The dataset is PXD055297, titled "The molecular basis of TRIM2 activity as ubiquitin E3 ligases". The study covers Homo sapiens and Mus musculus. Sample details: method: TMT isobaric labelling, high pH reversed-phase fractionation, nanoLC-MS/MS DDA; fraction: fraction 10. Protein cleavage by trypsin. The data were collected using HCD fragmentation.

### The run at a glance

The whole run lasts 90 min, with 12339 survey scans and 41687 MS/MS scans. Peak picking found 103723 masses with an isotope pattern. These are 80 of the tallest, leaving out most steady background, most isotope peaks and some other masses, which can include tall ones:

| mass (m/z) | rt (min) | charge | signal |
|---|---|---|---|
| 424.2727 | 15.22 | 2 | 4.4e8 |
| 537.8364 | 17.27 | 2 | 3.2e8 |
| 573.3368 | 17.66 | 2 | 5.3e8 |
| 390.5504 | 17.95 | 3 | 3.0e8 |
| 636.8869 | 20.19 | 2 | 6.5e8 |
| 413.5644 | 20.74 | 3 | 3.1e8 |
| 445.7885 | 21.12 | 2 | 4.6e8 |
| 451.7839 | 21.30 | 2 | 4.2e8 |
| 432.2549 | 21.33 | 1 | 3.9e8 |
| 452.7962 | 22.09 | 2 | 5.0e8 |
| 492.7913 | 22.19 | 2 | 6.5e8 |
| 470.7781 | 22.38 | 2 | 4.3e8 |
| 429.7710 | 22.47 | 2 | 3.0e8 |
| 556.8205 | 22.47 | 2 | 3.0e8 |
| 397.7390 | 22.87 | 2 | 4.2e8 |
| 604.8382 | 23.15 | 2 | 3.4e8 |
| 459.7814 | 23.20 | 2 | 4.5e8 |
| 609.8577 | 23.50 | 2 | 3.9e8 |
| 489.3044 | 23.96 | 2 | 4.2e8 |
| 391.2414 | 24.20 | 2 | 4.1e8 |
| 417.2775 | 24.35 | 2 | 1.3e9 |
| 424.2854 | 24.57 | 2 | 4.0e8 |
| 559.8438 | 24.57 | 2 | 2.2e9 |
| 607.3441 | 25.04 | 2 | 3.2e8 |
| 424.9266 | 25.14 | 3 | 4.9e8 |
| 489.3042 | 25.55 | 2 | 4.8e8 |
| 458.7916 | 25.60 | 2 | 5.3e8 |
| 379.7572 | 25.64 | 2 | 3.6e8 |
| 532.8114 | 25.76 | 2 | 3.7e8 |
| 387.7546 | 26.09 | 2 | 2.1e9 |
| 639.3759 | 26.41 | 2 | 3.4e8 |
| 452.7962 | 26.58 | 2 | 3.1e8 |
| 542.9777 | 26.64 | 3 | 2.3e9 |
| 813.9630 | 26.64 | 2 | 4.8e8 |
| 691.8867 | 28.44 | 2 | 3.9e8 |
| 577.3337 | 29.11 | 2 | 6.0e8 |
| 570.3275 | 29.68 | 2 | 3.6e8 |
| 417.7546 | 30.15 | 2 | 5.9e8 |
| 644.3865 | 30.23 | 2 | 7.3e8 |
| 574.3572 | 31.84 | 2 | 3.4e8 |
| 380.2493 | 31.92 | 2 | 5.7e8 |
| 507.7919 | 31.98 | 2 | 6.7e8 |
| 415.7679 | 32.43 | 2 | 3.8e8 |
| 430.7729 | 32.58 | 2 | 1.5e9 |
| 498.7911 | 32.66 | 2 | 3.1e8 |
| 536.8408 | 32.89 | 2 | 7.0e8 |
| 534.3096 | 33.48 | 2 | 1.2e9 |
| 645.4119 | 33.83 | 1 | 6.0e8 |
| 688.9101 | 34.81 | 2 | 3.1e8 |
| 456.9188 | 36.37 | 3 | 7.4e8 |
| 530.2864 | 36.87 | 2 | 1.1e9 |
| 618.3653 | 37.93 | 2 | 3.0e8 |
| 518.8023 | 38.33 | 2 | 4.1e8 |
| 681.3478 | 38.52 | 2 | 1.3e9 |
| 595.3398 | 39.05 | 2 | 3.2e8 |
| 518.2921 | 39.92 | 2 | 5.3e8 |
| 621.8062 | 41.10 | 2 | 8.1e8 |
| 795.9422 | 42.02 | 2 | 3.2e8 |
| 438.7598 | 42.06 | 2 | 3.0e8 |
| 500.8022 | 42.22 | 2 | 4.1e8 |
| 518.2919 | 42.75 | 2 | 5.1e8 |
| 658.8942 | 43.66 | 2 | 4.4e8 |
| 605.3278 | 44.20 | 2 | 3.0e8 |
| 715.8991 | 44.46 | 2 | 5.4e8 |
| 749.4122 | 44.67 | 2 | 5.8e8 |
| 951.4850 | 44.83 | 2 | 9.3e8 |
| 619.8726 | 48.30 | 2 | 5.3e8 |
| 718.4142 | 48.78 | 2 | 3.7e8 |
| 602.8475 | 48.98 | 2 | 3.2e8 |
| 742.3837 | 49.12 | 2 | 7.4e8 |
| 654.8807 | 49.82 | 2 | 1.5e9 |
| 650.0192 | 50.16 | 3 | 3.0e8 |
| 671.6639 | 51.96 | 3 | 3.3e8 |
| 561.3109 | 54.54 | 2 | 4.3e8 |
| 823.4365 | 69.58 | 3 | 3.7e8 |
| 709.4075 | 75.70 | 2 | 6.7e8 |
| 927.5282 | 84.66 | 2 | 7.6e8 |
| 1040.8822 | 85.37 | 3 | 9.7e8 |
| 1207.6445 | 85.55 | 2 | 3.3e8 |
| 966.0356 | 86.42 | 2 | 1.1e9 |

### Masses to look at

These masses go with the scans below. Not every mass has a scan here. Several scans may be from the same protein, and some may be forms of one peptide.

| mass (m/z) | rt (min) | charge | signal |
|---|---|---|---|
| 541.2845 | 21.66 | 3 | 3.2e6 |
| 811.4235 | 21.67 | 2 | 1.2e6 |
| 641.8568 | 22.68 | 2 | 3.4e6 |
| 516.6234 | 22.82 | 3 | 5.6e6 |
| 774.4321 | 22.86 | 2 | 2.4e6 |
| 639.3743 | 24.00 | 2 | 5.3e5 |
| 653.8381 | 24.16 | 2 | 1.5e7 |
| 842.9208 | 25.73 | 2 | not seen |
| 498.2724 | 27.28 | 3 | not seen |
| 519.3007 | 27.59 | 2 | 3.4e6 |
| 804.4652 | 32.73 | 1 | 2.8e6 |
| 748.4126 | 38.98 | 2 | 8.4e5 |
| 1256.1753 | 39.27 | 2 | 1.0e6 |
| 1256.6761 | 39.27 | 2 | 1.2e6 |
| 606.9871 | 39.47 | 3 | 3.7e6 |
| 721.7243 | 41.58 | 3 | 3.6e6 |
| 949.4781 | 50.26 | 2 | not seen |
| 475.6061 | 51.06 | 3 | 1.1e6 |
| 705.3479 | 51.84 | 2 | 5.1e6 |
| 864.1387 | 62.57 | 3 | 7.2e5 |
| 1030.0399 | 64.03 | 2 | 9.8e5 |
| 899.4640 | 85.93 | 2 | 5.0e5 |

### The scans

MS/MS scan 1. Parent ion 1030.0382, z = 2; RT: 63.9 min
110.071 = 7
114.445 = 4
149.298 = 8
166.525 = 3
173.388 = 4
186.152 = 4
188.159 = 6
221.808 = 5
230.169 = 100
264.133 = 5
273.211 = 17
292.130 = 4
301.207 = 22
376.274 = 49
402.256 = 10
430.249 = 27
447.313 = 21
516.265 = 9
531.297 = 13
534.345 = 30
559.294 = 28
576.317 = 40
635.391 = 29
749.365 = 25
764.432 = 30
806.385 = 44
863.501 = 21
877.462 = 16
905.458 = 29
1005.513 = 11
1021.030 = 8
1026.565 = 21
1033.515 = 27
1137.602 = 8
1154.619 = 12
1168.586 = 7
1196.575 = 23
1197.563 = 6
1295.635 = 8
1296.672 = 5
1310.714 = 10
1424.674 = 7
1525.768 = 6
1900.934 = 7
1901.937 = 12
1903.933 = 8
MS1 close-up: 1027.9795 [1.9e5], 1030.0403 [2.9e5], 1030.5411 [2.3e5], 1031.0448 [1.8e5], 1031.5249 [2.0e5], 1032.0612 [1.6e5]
Best candidate: [+229.1629]-AEEW[+3.9949]GVQYVETSAK[+229.1629] (prob. 90%)
Protein: Ras-related protein Ral-B (Ralb, Q9JIW9)
Peaks accounted for: 376.274: y1, 447.313: y2, 534.345: y3, 635.391: y4, 764.432: y5, 863.501: y6, 1026.565: y7, 1154.619: y8, 1310.714: y10, 301.207: b1, 430.249: b2, 559.294: b3, 749.365: b4, 806.385: b5, 905.458: b6, 1033.515: b7, 1196.575: b8, 1295.635: b9, 1424.674: b10, 1137.602: y8-NH3, 273.211: a1, 402.256: a2, 531.297: a3, 877.462: a6, 1005.513: a7, 1168.586: a8, 1021.030: parent-H2O^2+, 264.133: internal-QY-CO, 292.130: internal-QY, 230.169: intact tag

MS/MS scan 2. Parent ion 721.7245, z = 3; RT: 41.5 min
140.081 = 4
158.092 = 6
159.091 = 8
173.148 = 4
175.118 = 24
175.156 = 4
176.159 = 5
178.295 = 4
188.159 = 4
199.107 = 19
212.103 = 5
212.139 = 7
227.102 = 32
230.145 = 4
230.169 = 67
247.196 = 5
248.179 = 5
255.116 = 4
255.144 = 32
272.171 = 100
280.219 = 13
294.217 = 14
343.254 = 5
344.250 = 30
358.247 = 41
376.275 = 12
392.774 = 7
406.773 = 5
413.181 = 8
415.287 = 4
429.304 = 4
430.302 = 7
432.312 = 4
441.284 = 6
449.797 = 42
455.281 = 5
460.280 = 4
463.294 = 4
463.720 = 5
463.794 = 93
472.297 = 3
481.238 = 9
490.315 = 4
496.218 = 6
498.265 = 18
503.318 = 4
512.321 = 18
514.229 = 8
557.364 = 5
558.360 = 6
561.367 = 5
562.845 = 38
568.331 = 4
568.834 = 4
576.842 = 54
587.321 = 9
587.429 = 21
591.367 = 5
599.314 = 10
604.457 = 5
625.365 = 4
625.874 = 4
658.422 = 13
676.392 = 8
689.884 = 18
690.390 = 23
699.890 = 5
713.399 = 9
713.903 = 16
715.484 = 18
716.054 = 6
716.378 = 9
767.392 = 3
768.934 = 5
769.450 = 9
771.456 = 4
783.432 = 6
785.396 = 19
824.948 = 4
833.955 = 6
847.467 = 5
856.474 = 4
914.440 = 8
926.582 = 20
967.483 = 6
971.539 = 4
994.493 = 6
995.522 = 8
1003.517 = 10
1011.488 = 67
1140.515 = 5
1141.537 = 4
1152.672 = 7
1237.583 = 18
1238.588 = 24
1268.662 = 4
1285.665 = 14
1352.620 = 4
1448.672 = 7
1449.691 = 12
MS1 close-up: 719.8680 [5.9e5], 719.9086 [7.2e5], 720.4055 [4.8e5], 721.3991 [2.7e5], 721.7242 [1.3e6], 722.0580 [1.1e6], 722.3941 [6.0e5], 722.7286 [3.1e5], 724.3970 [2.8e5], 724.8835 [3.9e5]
Best candidate: [+229.1629]-K[+229.1629]QPNPEPEWTPEPR (prob. 99%)
Protein: Proline-rich coiled-coil 2B (Prrc2b, F8WHT3)
Peaks accounted for: 175.118: y1, 272.171: y2, 498.265: y4, 599.314: y5, 785.396: y6, 914.440: y7, 1011.488: y8, 1237.583: y10, 1448.672: y12, 587.429: b1, 294.217: b1^2+, 715.484: b2, 358.247: b2^2+, 406.773: b3^2+, 926.582: b4, 463.794: b4^2+, 512.321: b5^2+, 1152.672: b6, 576.842: b6^2+, 625.365: b7^2+, 689.884: b8^2+, 158.092: y1-NH3, 255.144: y2-NH3, 481.238: y4-NH3, 767.392: y6-H2O, 455.281: b4-NH3^2+, 503.318: b5-H2O^2+, 568.331: b6-NH3^2+, 824.948: b10-NH3^2+, 716.054: parent-NH3^3+, 199.107: internal-TP, 212.103: internal-PN, 227.102: internal-PE, 413.181: internal-PEW, 514.229: internal-PEWT, 159.091: imm. W, 230.169: intact tag, 568.834: b6-NH3^2+ M+1, 690.390: b8^2+ M+1, 1238.588: y10 M+1

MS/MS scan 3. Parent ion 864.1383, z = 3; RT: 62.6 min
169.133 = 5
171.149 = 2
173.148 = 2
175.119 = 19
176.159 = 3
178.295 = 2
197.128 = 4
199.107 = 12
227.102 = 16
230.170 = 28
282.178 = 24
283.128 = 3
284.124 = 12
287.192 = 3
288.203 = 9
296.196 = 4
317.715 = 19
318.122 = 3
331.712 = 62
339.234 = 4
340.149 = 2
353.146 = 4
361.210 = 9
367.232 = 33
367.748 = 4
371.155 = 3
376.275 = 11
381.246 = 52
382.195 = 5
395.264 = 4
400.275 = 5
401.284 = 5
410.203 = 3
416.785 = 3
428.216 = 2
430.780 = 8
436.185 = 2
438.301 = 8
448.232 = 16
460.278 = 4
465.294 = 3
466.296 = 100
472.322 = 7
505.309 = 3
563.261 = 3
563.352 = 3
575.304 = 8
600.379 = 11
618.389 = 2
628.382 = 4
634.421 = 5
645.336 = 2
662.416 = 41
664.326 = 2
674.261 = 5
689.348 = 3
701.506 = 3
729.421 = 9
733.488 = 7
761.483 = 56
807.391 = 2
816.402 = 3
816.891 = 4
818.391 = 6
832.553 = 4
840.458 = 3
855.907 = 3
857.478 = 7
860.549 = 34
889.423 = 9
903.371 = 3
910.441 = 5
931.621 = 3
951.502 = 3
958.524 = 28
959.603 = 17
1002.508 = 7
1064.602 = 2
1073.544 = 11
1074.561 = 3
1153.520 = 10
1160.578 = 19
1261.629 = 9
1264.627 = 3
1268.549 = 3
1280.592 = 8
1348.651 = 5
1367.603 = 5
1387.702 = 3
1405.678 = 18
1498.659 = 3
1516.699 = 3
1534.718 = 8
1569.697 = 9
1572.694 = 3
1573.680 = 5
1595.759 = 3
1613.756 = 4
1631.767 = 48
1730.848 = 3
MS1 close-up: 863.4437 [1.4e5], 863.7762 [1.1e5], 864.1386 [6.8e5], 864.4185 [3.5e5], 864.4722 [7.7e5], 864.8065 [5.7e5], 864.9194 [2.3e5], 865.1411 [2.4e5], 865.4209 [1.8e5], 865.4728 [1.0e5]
Best candidate: [+229.1629]-HVPVVVVPEGSTSDTQEQAILR (prob. 99%)
Protein: Dolichyl-diphosphooligosaccharide--protein glycosyltransferase subunit 2 (Rpn2, Q9DBG6)
Peaks accounted for: 175.119: y1, 288.203: y2, 401.284: y3, 472.322: y4, 600.379: y5, 729.421: y6, 857.478: y7, 958.524: y8, 1073.544: y9, 1160.578: y10, 1261.629: y11, 1348.651: y12, 1405.678: y13, 1534.718: y14, 1631.767: y15, 816.402: y15^2+, 1730.848: y16, 367.232: b1, 466.296: b2, 563.352: b3, 282.178: b3^2+, 662.416: b4, 331.712: b4^2+, 761.483: b5, 381.246: b5^2+, 860.549: b6, 430.780: b6^2+, 840.458: y7-NH3, 1516.699: y14-H2O, 1613.756: y15-H2O, 807.391: y15-H2O^2+, 339.234: a1, 438.301: a2, 634.421: a4, 733.488: a5, 832.553: a6, 169.133: internal-VP-CO, 197.128: internal-VP, 199.107: internal-PE-CO, 227.102: internal-PE, 284.124: internal-PEG, 296.196: internal-VPV, 371.155: internal-PEGS, 395.264: internal-VPVV, 230.170: intact tag

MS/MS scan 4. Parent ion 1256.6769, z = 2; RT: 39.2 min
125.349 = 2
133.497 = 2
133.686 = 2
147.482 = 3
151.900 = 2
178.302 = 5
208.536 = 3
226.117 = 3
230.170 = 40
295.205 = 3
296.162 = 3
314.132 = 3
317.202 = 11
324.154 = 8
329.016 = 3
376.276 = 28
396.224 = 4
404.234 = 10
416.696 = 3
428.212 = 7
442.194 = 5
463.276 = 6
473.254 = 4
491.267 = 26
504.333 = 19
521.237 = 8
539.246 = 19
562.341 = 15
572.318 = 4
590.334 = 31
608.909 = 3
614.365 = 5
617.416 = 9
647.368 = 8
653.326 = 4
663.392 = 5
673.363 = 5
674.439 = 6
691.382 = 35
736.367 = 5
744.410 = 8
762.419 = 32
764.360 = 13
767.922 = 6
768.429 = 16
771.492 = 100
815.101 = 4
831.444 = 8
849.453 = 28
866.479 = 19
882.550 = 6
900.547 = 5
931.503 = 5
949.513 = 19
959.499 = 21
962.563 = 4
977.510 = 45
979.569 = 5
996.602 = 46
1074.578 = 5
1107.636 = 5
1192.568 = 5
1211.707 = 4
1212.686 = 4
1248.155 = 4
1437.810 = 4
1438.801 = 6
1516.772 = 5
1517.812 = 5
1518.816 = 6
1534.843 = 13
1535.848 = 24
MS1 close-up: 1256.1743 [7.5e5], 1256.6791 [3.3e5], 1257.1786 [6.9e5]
Best candidate: [+229.1629]-SSSVTASQPPESQPQPGLQK[+229.1629] isolated at M+1 (prob. 99%)
Protein: Proline-rich coiled-coil 2B (Prrc2b, F8WHT3)
Peaks accounted for: 376.276: y1, 504.333: y2, 617.416: y3, 674.439: y4, 771.492: y5, 996.602: y7, 1534.843: y12, 767.922: y12^2+, 317.202: b1, 404.234: b2, 491.267: b3, 590.334: b4, 691.382: b5, 762.419: b6, 849.453: b7, 977.510: b8, 979.569: y7-NH3, 1107.636: y8-NH3, 1517.812: y12-NH3, 473.254: b3-H2O, 744.410: b6-H2O, 831.444: b7-H2O, 959.499: b8-H2O, 463.276: a3, 562.341: a4, 663.392: a5, 949.513: a8, 226.117: internal-QP, 314.132: internal-PES, 324.154: internal-PPE, 396.224: internal-QPGL, 442.194: internal-PESQ, 539.246: internal-PPESQ, 230.170: intact tag, 768.429: y12^2+ M+1, 1518.816: y12-NH3 M+1, 1535.848: y12 M+1

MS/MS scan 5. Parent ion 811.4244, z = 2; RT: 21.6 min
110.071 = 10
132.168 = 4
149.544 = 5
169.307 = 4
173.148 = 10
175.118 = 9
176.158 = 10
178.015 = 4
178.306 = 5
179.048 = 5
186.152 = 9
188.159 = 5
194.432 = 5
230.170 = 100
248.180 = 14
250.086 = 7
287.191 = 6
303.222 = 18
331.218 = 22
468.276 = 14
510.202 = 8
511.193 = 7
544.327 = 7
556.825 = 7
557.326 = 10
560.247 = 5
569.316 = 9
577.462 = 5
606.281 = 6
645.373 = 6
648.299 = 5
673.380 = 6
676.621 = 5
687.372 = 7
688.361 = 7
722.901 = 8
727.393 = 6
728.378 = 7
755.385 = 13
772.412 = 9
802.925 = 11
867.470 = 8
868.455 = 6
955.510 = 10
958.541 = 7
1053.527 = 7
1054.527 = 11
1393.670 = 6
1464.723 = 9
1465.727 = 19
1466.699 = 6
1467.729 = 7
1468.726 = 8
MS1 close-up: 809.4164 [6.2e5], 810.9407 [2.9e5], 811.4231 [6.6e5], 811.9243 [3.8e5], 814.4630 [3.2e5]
Best candidate: [+229.1629]-THTGEK[+229.1629]PYAC[+57.0215] (prob. 99%)
Protein: Transcriptional repressor CTCF (Ctcf, Q61164) (or a close relative)
Peaks accounted for: 179.048: y1, 250.086: y2, 510.202: y4, 867.470: y5, 1053.527: y7, 331.218: b1, 468.276: b2, 569.316: b3, 755.385: b5, 556.825: b6^2+, 303.222: a1, 727.393: a5, 544.327: internal-GEK[+229.1629], 645.373: internal-TGEK[+229.1629], 110.071: imm. H, 230.170: intact tag, 557.326: b6^2+ M+1

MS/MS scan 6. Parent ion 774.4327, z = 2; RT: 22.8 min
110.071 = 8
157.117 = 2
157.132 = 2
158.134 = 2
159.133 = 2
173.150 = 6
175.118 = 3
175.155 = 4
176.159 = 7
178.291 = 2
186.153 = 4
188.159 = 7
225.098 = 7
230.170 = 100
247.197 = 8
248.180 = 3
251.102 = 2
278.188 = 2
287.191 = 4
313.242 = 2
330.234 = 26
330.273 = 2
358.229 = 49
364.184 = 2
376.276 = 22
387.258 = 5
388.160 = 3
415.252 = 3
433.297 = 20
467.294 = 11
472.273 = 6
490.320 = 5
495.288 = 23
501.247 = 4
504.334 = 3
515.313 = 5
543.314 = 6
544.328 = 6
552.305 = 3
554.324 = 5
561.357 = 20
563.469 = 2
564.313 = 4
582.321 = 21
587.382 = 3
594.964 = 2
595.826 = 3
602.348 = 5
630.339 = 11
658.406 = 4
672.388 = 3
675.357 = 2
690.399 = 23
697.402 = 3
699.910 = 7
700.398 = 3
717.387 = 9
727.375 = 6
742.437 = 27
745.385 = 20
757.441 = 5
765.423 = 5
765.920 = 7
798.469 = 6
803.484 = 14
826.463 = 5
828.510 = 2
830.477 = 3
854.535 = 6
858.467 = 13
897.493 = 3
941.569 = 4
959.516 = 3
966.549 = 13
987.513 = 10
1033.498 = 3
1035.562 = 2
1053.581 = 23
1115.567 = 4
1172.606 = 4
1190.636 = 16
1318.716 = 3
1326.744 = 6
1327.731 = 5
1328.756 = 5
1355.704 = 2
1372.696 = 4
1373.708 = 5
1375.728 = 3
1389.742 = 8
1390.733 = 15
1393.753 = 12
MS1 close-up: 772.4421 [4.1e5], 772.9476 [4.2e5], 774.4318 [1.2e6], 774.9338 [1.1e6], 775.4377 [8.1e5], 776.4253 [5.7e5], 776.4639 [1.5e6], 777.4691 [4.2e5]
Best candidate: [+229.1629]-QHSYIEQGK[+229.1629] (prob. 99%)
Protein: Transcriptional repressor CTCF (Ctcf, Q61164)
Peaks accounted for: 376.276: y1, 433.297: y2, 561.357: y3, 690.399: y4, 803.484: y5, 966.549: y6, 1053.581: y7, 1190.636: y8, 595.826: y8^2+, 358.229: b1, 495.288: b2, 582.321: b3, 745.385: b4, 858.467: b5, 987.513: b6, 1115.567: b7, 544.328: y3-NH3, 672.388: y4-H2O, 1035.562: y7-H2O, 564.313: b3-H2O, 727.375: b4-H2O, 330.234: a1, 467.294: a2, 554.324: a3, 717.387: a4, 830.477: a5, 959.516: a6, 765.423: parent-H2O^2+, 765.920: parent-NH3^2+, 225.098: internal-HS, 251.102: internal-SY, 388.160: internal-HSY, 501.247: internal-HSYI, 110.071: imm. H, 230.170: intact tag

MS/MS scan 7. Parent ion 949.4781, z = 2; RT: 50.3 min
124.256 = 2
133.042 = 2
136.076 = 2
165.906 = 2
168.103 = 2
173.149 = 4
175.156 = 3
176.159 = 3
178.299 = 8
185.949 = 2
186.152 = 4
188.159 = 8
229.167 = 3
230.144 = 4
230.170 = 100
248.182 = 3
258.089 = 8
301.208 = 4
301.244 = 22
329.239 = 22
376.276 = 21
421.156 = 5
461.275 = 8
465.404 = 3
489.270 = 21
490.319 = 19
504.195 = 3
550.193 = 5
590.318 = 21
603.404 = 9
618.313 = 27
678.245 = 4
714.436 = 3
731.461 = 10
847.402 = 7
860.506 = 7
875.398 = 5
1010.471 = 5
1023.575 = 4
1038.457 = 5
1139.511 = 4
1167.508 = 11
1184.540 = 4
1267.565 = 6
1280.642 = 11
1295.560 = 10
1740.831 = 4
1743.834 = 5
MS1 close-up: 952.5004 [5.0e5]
Best candidate: [+229.1629]-VC[+57.0215]EPC[+57.0215]YEQLNK[+229.1629] (prob. 99%)
Protein: Hepatocyte growth factor-regulated tyrosine kinase substrate (Hgs, Q99LI8)
Peaks accounted for: 376.276: y1, 490.319: y2, 603.404: y3, 731.461: y4, 860.506: y5, 1023.575: y6, 1280.642: y8, 329.239: b1, 489.270: b2, 618.313: b3, 875.398: b5, 1038.457: b6, 1167.508: b7, 1295.560: b8, 714.436: y4-NH3, 301.244: a1, 461.275: a2, 590.318: a3, 847.402: a5, 1010.471: a6, 1139.511: a7, 1267.565: a8, 258.089: internal-PC[+57.0215], 421.156: internal-PC[+57.0215]Y, 550.193: internal-EPC[+57.0215]Y, 133.042: imm. C(cam), 136.076: imm. Y, 230.170: intact tag

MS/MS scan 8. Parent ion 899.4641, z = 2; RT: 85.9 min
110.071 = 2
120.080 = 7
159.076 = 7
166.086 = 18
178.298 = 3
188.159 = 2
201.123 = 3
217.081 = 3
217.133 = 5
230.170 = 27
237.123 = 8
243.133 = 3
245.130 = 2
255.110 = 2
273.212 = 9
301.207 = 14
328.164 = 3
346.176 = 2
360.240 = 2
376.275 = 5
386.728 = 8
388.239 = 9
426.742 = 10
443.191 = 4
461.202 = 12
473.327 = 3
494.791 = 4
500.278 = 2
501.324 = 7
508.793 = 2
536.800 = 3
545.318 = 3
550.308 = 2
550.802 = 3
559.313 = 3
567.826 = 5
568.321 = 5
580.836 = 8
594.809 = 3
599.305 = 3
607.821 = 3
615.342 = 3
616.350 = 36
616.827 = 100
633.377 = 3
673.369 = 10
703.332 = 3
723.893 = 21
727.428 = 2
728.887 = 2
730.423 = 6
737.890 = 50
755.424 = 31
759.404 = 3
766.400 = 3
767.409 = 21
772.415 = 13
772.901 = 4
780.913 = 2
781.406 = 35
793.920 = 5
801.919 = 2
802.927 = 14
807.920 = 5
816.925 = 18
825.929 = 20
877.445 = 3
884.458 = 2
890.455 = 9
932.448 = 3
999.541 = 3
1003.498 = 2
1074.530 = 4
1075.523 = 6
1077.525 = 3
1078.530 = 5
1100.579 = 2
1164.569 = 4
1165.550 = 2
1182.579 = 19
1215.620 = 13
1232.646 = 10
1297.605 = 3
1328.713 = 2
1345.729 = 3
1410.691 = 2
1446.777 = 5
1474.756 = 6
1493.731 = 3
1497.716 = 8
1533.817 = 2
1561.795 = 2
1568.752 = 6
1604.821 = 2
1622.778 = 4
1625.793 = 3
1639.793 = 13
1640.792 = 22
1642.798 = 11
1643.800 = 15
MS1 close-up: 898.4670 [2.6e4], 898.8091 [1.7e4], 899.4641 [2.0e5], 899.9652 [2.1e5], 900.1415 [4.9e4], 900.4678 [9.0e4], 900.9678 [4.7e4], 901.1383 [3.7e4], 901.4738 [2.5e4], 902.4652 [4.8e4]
Best candidate: [+229.1629]-ASLDRPFTDLESAF (prob. 99%)
Protein: Dolichyl-diphosphooligosaccharide--protein glycosyltransferase subunit 2 (Rpn2, Q9DBG6)
Peaks accounted for: 166.086: y1, 237.123: y2, 1182.579: y10, 1297.605: y11, 1410.691: y12, 1497.716: y13, 301.207: b1, 388.239: b2, 501.324: b3, 616.350: b4, 508.793: b7^2+, 559.313: b8^2+, 1232.646: b9, 616.827: b9^2+, 1345.729: b10, 673.369: b10^2+, 737.890: b11^2+, 1561.795: b12, 781.406: b12^2+, 816.925: b13^2+, 1164.569: y10-H2O, 1165.550: y10-NH3, 755.424: b5-NH3, 999.541: b7-NH3, 500.278: b7-NH3^2+, 550.308: b8-H2O^2+, 550.802: b8-NH3^2+, 1215.620: b9-NH3, 607.821: b9-H2O^2+, 1328.713: b10-NH3, 728.887: b11-H2O^2+, 807.920: b13-H2O^2+, 273.212: a1, 360.240: a2, 473.327: a3, 1533.817: a12, 890.455: parent-H2O^2+, 159.076: internal-SA, 201.123: internal-SL, 217.081: internal-TD, 217.133: internal-PF-CO, 243.133: internal-LE, 245.130: internal-PF, 328.164: internal-PFT-H2O, 346.176: internal-PFT, 461.202: internal-PFTD, 703.332: internal-PFTDLE, 120.080: imm. F, 230.170: intact tag

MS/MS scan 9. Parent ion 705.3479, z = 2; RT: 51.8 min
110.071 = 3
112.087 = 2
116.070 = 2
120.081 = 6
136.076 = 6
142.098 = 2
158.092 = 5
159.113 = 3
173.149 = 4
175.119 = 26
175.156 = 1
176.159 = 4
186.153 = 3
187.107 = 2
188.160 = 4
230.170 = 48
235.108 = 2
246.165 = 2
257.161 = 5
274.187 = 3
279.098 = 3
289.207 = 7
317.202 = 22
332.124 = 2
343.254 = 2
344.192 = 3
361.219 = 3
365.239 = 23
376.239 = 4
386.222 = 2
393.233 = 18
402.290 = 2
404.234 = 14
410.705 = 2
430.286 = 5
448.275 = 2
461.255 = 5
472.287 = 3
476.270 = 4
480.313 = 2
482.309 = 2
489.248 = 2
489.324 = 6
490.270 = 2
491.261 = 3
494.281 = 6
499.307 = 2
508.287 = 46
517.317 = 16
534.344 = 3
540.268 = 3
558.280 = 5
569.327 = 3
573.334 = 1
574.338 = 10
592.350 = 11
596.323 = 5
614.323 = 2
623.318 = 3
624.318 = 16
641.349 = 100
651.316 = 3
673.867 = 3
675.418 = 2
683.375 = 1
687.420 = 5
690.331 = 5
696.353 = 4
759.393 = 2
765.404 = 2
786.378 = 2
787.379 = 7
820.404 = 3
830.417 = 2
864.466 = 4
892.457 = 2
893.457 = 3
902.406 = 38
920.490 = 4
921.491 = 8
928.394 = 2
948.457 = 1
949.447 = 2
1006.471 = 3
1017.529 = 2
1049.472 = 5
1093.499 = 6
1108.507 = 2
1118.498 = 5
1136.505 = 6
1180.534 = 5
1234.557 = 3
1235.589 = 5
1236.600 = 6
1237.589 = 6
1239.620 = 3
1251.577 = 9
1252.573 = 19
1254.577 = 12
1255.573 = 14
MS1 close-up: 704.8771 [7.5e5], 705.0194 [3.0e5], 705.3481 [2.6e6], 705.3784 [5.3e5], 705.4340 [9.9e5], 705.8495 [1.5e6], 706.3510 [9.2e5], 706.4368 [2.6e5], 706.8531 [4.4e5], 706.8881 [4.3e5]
Best candidate: [+229.1629]-SSGYYDFSVR (prob. 99%)
Protein: Dolichyl-diphosphooligosaccharide--protein glycosyltransferase subunit 2 (Rpn2, Q9DBG6)
Peaks accounted for: 175.119: y1, 274.187: y2, 361.219: y3, 508.287: y4, 623.318: y5, 786.378: y6, 949.447: y7, 1006.471: y8, 1093.499: y9, 317.202: b1, 404.234: b2, 461.255: b3, 624.318: b4, 787.379: b5, 902.406: b6, 1049.472: b7, 1136.505: b8, 1235.589: b9, 158.092: y1-NH3, 257.161: y2-NH3, 344.192: y3-NH3, 490.270: y4-H2O, 491.261: y4-NH3, 386.222: b2-H2O, 1118.498: b8-H2O, 289.207: a1, 376.239: a2, 596.323: a4, 1108.507: a8, 696.353: parent-H2O^2+, 112.087: imm. R-NH3, 120.081: imm. F, 136.076: imm. Y, 230.170: intact tag, 1236.600: b9 M+1

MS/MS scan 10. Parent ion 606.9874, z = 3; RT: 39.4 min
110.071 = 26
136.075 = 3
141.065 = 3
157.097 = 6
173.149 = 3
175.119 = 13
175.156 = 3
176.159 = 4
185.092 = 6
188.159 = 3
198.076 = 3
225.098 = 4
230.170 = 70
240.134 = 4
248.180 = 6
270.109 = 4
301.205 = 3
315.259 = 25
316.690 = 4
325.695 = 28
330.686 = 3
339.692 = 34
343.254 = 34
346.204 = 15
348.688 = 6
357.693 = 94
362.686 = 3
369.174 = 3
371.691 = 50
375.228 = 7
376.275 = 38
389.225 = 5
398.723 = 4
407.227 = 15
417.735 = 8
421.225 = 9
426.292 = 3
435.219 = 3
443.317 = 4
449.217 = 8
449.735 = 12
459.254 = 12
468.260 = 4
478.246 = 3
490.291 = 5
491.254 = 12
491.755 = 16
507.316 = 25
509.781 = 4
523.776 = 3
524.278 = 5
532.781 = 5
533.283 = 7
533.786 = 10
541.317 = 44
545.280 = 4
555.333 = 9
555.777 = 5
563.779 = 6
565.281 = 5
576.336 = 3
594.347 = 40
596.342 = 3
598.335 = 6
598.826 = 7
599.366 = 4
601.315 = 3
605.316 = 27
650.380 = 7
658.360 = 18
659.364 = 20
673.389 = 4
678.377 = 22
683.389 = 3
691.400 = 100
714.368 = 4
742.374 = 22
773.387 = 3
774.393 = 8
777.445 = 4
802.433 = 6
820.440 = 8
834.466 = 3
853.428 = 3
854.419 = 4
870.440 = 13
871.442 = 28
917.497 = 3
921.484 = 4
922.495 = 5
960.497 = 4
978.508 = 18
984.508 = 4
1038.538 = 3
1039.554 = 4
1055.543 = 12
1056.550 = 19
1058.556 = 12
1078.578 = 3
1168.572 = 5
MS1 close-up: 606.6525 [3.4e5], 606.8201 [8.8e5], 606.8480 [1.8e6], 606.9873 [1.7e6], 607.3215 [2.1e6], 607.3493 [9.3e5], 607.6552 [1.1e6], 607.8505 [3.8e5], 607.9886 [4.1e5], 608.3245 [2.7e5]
Best candidate: [+229.1629]-LM[+15.9949]DHVGTEPSMK[+229.1629] (prob. 99%)
Protein: Dolichyl-diphosphooligosaccharide--protein glycosyltransferase subunit 2 (Rpn2, Q9DBG6)
Peaks accounted for: 376.275: y1, 507.316: y2, 594.347: y3, 691.400: y4, 346.204: y4^2+, 820.440: y5, 921.484: y6, 978.508: y7, 343.254: b1, 490.291: b2, 605.316: b3, 742.374: b4, 371.691: b4^2+, 421.225: b5^2+, 449.735: b6^2+, 576.336: y3-H2O, 673.389: y4-H2O, 802.433: y5-H2O, 960.497: y7-H2O, 426.292: b2-CH4SO, 541.317: b3-CH4SO, 678.377: b4-CH4SO, 362.686: b4-H2O^2+, 777.445: b5-CH4SO, 834.466: b6-CH4SO, 491.254: b7-H2O^2+, 555.777: b8-H2O^2+, 315.259: a1, 601.315: parent-NH3^3+, 157.097: internal-VG, 185.092: internal-PS, 110.071: imm. H, 230.170: intact tag, 922.495: y6 M+1

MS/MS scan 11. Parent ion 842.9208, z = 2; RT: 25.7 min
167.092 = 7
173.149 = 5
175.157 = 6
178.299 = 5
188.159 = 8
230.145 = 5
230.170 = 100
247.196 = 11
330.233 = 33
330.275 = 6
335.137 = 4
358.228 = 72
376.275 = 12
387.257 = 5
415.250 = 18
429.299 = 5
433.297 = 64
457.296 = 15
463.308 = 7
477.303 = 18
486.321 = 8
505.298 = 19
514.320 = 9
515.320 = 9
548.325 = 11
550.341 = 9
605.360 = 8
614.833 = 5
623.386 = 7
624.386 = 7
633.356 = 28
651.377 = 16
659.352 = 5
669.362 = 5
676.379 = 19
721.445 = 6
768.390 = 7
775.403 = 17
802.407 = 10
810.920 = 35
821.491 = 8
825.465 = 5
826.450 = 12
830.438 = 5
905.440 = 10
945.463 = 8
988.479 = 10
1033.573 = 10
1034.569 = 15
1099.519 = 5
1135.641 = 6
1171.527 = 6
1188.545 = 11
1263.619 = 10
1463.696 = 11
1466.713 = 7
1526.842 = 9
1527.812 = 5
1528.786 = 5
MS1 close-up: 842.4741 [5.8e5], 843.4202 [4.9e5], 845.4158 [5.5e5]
Best candidate: [+229.1629]-QFQM[+15.9949]NDQDGK[+229.1629] (prob. 99%)
Protein: Proline-rich coiled-coil 2B (Prrc2b, F8WHT3)
Peaks accounted for: 376.275: y1, 433.297: y2, 548.325: y3, 676.379: y4, 905.440: y6, 358.228: b1, 505.298: b2, 633.356: b3, 659.352: y4-NH3, 1263.619: y9-CH4SO, 830.438: b5-CH4SO, 945.463: b6-CH4SO, 1188.545: b8-CH4SO, 330.233: a1, 477.303: a2, 605.360: a3, 810.920: parent-CH4SO^2+, 230.170: intact tag

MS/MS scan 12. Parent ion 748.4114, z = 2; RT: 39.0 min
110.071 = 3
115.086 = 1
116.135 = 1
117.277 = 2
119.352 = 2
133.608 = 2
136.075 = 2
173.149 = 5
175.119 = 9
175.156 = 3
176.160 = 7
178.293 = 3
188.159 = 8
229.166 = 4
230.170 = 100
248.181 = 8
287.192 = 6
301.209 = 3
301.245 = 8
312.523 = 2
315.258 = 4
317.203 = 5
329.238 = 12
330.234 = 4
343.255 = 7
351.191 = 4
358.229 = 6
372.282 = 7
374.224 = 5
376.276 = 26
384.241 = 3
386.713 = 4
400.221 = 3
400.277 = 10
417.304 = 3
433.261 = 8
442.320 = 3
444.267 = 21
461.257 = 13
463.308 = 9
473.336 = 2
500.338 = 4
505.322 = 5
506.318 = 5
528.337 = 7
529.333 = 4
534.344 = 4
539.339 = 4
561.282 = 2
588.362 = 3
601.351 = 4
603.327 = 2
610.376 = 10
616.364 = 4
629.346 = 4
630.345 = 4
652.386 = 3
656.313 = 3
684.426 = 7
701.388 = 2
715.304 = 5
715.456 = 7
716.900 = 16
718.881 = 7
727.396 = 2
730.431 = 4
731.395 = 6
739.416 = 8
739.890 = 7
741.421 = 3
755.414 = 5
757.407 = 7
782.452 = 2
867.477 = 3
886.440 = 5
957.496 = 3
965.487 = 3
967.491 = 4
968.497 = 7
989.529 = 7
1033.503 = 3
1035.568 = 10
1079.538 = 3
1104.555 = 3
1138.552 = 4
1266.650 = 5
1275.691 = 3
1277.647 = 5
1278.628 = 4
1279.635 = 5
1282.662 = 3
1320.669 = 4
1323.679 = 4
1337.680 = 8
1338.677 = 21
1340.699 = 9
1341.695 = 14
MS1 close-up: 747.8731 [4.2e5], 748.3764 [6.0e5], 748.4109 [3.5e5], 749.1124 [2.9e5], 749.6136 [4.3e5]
Best candidate: [+229.1629]-SGSPAQEFSK[+229.1629] (prob. 99%)
Protein: Proline-rich coiled-coil 2B (Prrc2b, F8WHT3)
Peaks accounted for: 376.276: y1, 463.308: y2, 610.376: y3, 739.416: y4, 867.477: y5, 1035.568: y7, 317.203: b1, 374.224: b2, 461.257: b3, 629.346: b5, 757.407: b6, 886.440: b7, 433.261: a3, 601.351: a5, 230.170: intact tag

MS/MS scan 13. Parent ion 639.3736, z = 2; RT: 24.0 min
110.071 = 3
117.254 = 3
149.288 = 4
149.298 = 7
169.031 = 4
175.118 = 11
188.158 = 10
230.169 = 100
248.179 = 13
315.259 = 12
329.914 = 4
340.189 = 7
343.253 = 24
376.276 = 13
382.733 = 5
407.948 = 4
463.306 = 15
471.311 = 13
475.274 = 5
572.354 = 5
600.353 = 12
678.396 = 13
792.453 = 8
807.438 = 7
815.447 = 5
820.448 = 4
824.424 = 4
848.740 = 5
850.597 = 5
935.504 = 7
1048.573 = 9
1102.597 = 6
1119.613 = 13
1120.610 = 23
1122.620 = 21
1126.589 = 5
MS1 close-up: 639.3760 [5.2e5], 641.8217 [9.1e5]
Best candidate: [+229.1629]-LQESQSK[+229.1629] (prob. 70%) or [+229.1629]-IQESQSK[+229.1629] (prob. 5%)
Leucine and isoleucine cannot be told apart here.
Protein: Sentrin-specific protease 6 (Senp6, Q6P7W0) (or a close relative), if the peptide is right
Peaks accounted for under the best match: 376.276: y1, 463.306: y2, 678.396: y4, 807.438: y5, 935.504: y6, 343.253: b1, 471.311: b2, 600.353: b3, 815.447: b5, 315.259: a1, 572.354: a3, 230.169: intact tag

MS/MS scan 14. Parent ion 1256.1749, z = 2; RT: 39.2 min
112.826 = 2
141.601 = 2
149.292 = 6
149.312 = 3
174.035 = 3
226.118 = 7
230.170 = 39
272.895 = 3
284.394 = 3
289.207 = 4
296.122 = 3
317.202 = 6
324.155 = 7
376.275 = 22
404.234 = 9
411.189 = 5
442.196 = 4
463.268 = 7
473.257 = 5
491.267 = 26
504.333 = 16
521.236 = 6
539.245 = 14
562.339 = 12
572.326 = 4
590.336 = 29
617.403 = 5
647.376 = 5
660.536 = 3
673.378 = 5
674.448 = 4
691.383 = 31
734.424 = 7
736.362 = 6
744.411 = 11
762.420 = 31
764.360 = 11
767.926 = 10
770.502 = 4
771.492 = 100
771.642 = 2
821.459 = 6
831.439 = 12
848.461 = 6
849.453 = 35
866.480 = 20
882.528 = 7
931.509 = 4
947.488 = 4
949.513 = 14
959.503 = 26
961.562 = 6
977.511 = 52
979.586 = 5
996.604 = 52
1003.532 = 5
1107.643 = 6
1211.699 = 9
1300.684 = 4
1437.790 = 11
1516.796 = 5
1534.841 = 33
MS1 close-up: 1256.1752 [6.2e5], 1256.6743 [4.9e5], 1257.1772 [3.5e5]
Best candidate: [+229.1629]-SSSVTASQPPESQPQPGLQK[+229.1629] (prob. 99%)
Protein: Proline-rich coiled-coil 2B (Prrc2b, F8WHT3)
Peaks accounted for: 376.275: y1, 504.333: y2, 771.492: y5, 996.604: y7, 1211.699: y9, 1437.790: y11, 1534.841: y12, 767.926: y12^2+, 317.202: b1, 404.234: b2, 491.267: b3, 590.336: b4, 691.383: b5, 762.420: b6, 849.453: b7, 977.511: b8, 882.528: y6-NH3, 979.586: y7-NH3, 1107.643: y8-NH3, 473.257: b3-H2O, 572.326: b4-H2O, 673.378: b5-H2O, 744.411: b6-H2O, 831.439: b7-H2O, 959.503: b8-H2O, 289.207: a1, 463.268: a3, 562.339: a4, 734.424: a6, 821.459: a7, 949.513: a8, 226.118: internal-QP, 324.155: internal-PPE, 411.189: internal-PPES, 442.196: internal-PESQ, 539.245: internal-PPESQ, 230.170: intact tag

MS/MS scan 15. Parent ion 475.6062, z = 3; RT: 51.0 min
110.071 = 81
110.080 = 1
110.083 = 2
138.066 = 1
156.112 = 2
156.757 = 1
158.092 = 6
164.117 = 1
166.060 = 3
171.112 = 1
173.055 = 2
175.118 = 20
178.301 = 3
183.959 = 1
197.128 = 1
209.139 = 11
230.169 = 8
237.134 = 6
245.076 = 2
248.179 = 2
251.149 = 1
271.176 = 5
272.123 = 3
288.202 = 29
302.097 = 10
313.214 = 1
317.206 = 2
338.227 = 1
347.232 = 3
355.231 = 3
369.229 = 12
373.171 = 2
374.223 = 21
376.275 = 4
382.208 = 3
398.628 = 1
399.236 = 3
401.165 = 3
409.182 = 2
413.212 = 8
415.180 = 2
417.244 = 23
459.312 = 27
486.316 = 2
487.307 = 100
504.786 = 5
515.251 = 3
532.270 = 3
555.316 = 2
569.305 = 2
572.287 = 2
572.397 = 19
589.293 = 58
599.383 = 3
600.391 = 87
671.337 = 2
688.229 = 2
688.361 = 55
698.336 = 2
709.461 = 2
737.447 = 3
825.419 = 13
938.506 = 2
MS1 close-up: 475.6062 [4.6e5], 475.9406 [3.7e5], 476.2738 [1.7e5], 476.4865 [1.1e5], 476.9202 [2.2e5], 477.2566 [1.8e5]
Best candidate: [+229.1629]-SGLIHVGDELR (prob. 99%)
Protein: MAGUK p55 subfamily member 7 (Mpp7, Q8BVD5)
Peaks accounted for: 175.118: y1, 288.202: y2, 417.244: y3, 532.270: y4, 589.293: y5, 688.361: y6, 825.419: y7, 413.212: y7^2+, 938.506: y8, 374.223: b2, 487.307: b3, 600.391: b4, 737.447: b5, 369.229: b5^2+, 504.786: b8^2+, 569.305: b9^2+, 158.092: y1-NH3, 271.176: y2-NH3, 399.236: y3-H2O, 515.251: y4-NH3, 671.337: y6-NH3, 459.312: a3, 572.397: a4, 171.112: internal-GL, 173.055: internal-GD, 209.139: internal-HV-CO, 237.134: internal-HV, 245.076: internal-DE, 251.149: internal-IH, 272.123: internal-VGD, 302.097: internal-GDE, 401.165: internal-VGDE, 409.182: internal-HVGD, 415.180: internal-GDEL, 110.071: imm. H, 230.169: intact tag

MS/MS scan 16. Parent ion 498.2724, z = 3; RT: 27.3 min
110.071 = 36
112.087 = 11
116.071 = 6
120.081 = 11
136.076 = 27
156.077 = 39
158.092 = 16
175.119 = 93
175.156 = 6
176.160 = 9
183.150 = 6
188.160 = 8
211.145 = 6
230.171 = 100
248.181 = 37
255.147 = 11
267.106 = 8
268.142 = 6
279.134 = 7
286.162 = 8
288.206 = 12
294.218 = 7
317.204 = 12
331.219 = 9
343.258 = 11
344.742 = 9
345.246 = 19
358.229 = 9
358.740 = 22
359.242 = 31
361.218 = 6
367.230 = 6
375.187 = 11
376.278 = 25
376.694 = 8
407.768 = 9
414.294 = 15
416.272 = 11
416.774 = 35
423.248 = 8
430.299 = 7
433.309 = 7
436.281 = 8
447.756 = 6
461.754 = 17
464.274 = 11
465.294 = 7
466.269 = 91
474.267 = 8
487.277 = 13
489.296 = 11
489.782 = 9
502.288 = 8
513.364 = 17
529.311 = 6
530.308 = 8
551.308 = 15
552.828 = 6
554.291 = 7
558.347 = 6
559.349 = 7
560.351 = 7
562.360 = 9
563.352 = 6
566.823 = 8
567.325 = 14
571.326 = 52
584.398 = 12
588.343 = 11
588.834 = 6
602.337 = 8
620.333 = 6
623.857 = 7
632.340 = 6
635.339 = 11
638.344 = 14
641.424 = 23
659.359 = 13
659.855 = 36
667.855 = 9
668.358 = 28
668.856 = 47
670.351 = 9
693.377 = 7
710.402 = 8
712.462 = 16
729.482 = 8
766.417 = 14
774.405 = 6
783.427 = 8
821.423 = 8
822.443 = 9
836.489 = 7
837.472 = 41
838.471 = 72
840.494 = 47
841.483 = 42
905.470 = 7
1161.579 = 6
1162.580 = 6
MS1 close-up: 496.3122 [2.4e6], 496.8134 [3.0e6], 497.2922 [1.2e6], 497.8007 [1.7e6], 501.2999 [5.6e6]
Best candidate: [+229.1629]-SFSSQRPLADR (prob. 99%)
Protein: Proline-rich coiled-coil 2B (Prrc2b, F8WHT3)
Peaks accounted for: 175.119: y1, 474.267: y4, 571.326: y5, 286.162: y5^2+, 317.204: b1, 464.274: b2, 551.308: b3, 638.344: b4, 461.754: b6^2+, 566.823: b8^2+, 602.337: b9^2+, 659.855: b10^2+, 158.092: y1-NH3, 554.291: y5-NH3, 710.402: y6-NH3, 837.472: y7-H2O, 838.471: y7-NH3, 620.333: b4-H2O, 905.470: b6-NH3, 436.281: a2, 112.087: imm. R-NH3, 120.081: imm. F, 230.171: intact tag

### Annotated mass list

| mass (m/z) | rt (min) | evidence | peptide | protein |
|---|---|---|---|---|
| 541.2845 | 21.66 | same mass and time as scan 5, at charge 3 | [+229.1629]-THTGEK[+229.1629]PYAC[+57.0215] | Ctcf (or a close relative) |
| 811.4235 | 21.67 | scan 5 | [+229.1629]-THTGEK[+229.1629]PYAC[+57.0215] | Ctcf (or a close relative) |
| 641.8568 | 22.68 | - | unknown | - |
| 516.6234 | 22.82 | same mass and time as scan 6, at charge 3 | [+229.1629]-QHSYIEQGK[+229.1629] | Ctcf |
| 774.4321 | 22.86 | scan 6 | [+229.1629]-QHSYIEQGK[+229.1629] | Ctcf |
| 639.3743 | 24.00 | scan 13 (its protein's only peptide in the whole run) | [+229.1629]-LQESQSK[+229.1629] (uncertain) | Senp6 (or a close relative), if the peptide is right (rests on one peptide) |
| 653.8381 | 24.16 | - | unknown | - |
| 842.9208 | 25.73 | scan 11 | [+229.1629]-QFQM[+15.9949]NDQDGK[+229.1629] | Prrc2b |
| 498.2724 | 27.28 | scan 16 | [+229.1629]-SFSSQRPLADR | Prrc2b |
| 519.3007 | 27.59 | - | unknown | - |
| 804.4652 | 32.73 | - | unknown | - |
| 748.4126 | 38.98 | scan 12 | [+229.1629]-SGSPAQEFSK[+229.1629] | Prrc2b |
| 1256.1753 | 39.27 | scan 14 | [+229.1629]-SSSVTASQPPESQPQPGLQK[+229.1629] | Prrc2b |
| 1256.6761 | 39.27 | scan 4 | [+229.1629]-SSSVTASQPPESQPQPGLQK[+229.1629] isolated at M+1 | Prrc2b |
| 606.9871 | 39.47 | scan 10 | [+229.1629]-LM[+15.9949]DHVGTEPSMK[+229.1629] | Rpn2 |
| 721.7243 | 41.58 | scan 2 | [+229.1629]-K[+229.1629]QPNPEPEWTPEPR | Prrc2b |
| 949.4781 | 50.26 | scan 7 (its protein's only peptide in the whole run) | [+229.1629]-VC[+57.0215]EPC[+57.0215]YEQLNK[+229.1629] | Hgs (rests on one peptide) |
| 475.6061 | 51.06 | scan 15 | [+229.1629]-SGLIHVGDELR | Mpp7 |
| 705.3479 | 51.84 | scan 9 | [+229.1629]-SSGYYDFSVR | Rpn2 |
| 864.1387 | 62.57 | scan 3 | [+229.1629]-HVPVVVVPEGSTSDTQEQAILR | Rpn2 |
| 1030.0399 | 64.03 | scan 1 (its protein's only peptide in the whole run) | [+229.1629]-AEEW[+3.9949]GVQYVETSAK[+229.1629] | Ralb (rests on one peptide) |
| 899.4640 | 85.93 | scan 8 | [+229.1629]-ASLDRPFTDLESAF | Rpn2 |

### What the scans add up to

- Scans 2, 4, 11, 12, 14 and 16: 5 peptides of Proline-rich coiled-coil 2B (Prrc2b, F8WHT3). These scans cover residues 98-117, 318-327, 619-628, 927-940 and 1430-1440 of its 2230 residues.
- Scans 3, 8, 9 and 10: 4 peptides of Dolichyl-diphosphooligosaccharide--protein glycosyltransferase subunit 2 (Rpn2, Q9DBG6). These scans cover residues 39-52, 218-229, 268-289 and 342-351 of its 631 residues.
- Scans 5 and 6: 2 peptides of Transcriptional repressor CTCF (Ctcf, Q61164). These scans cover residues 459-467 and 516-525 of its 736 residues. 1 of the peptides could also come from a close relative.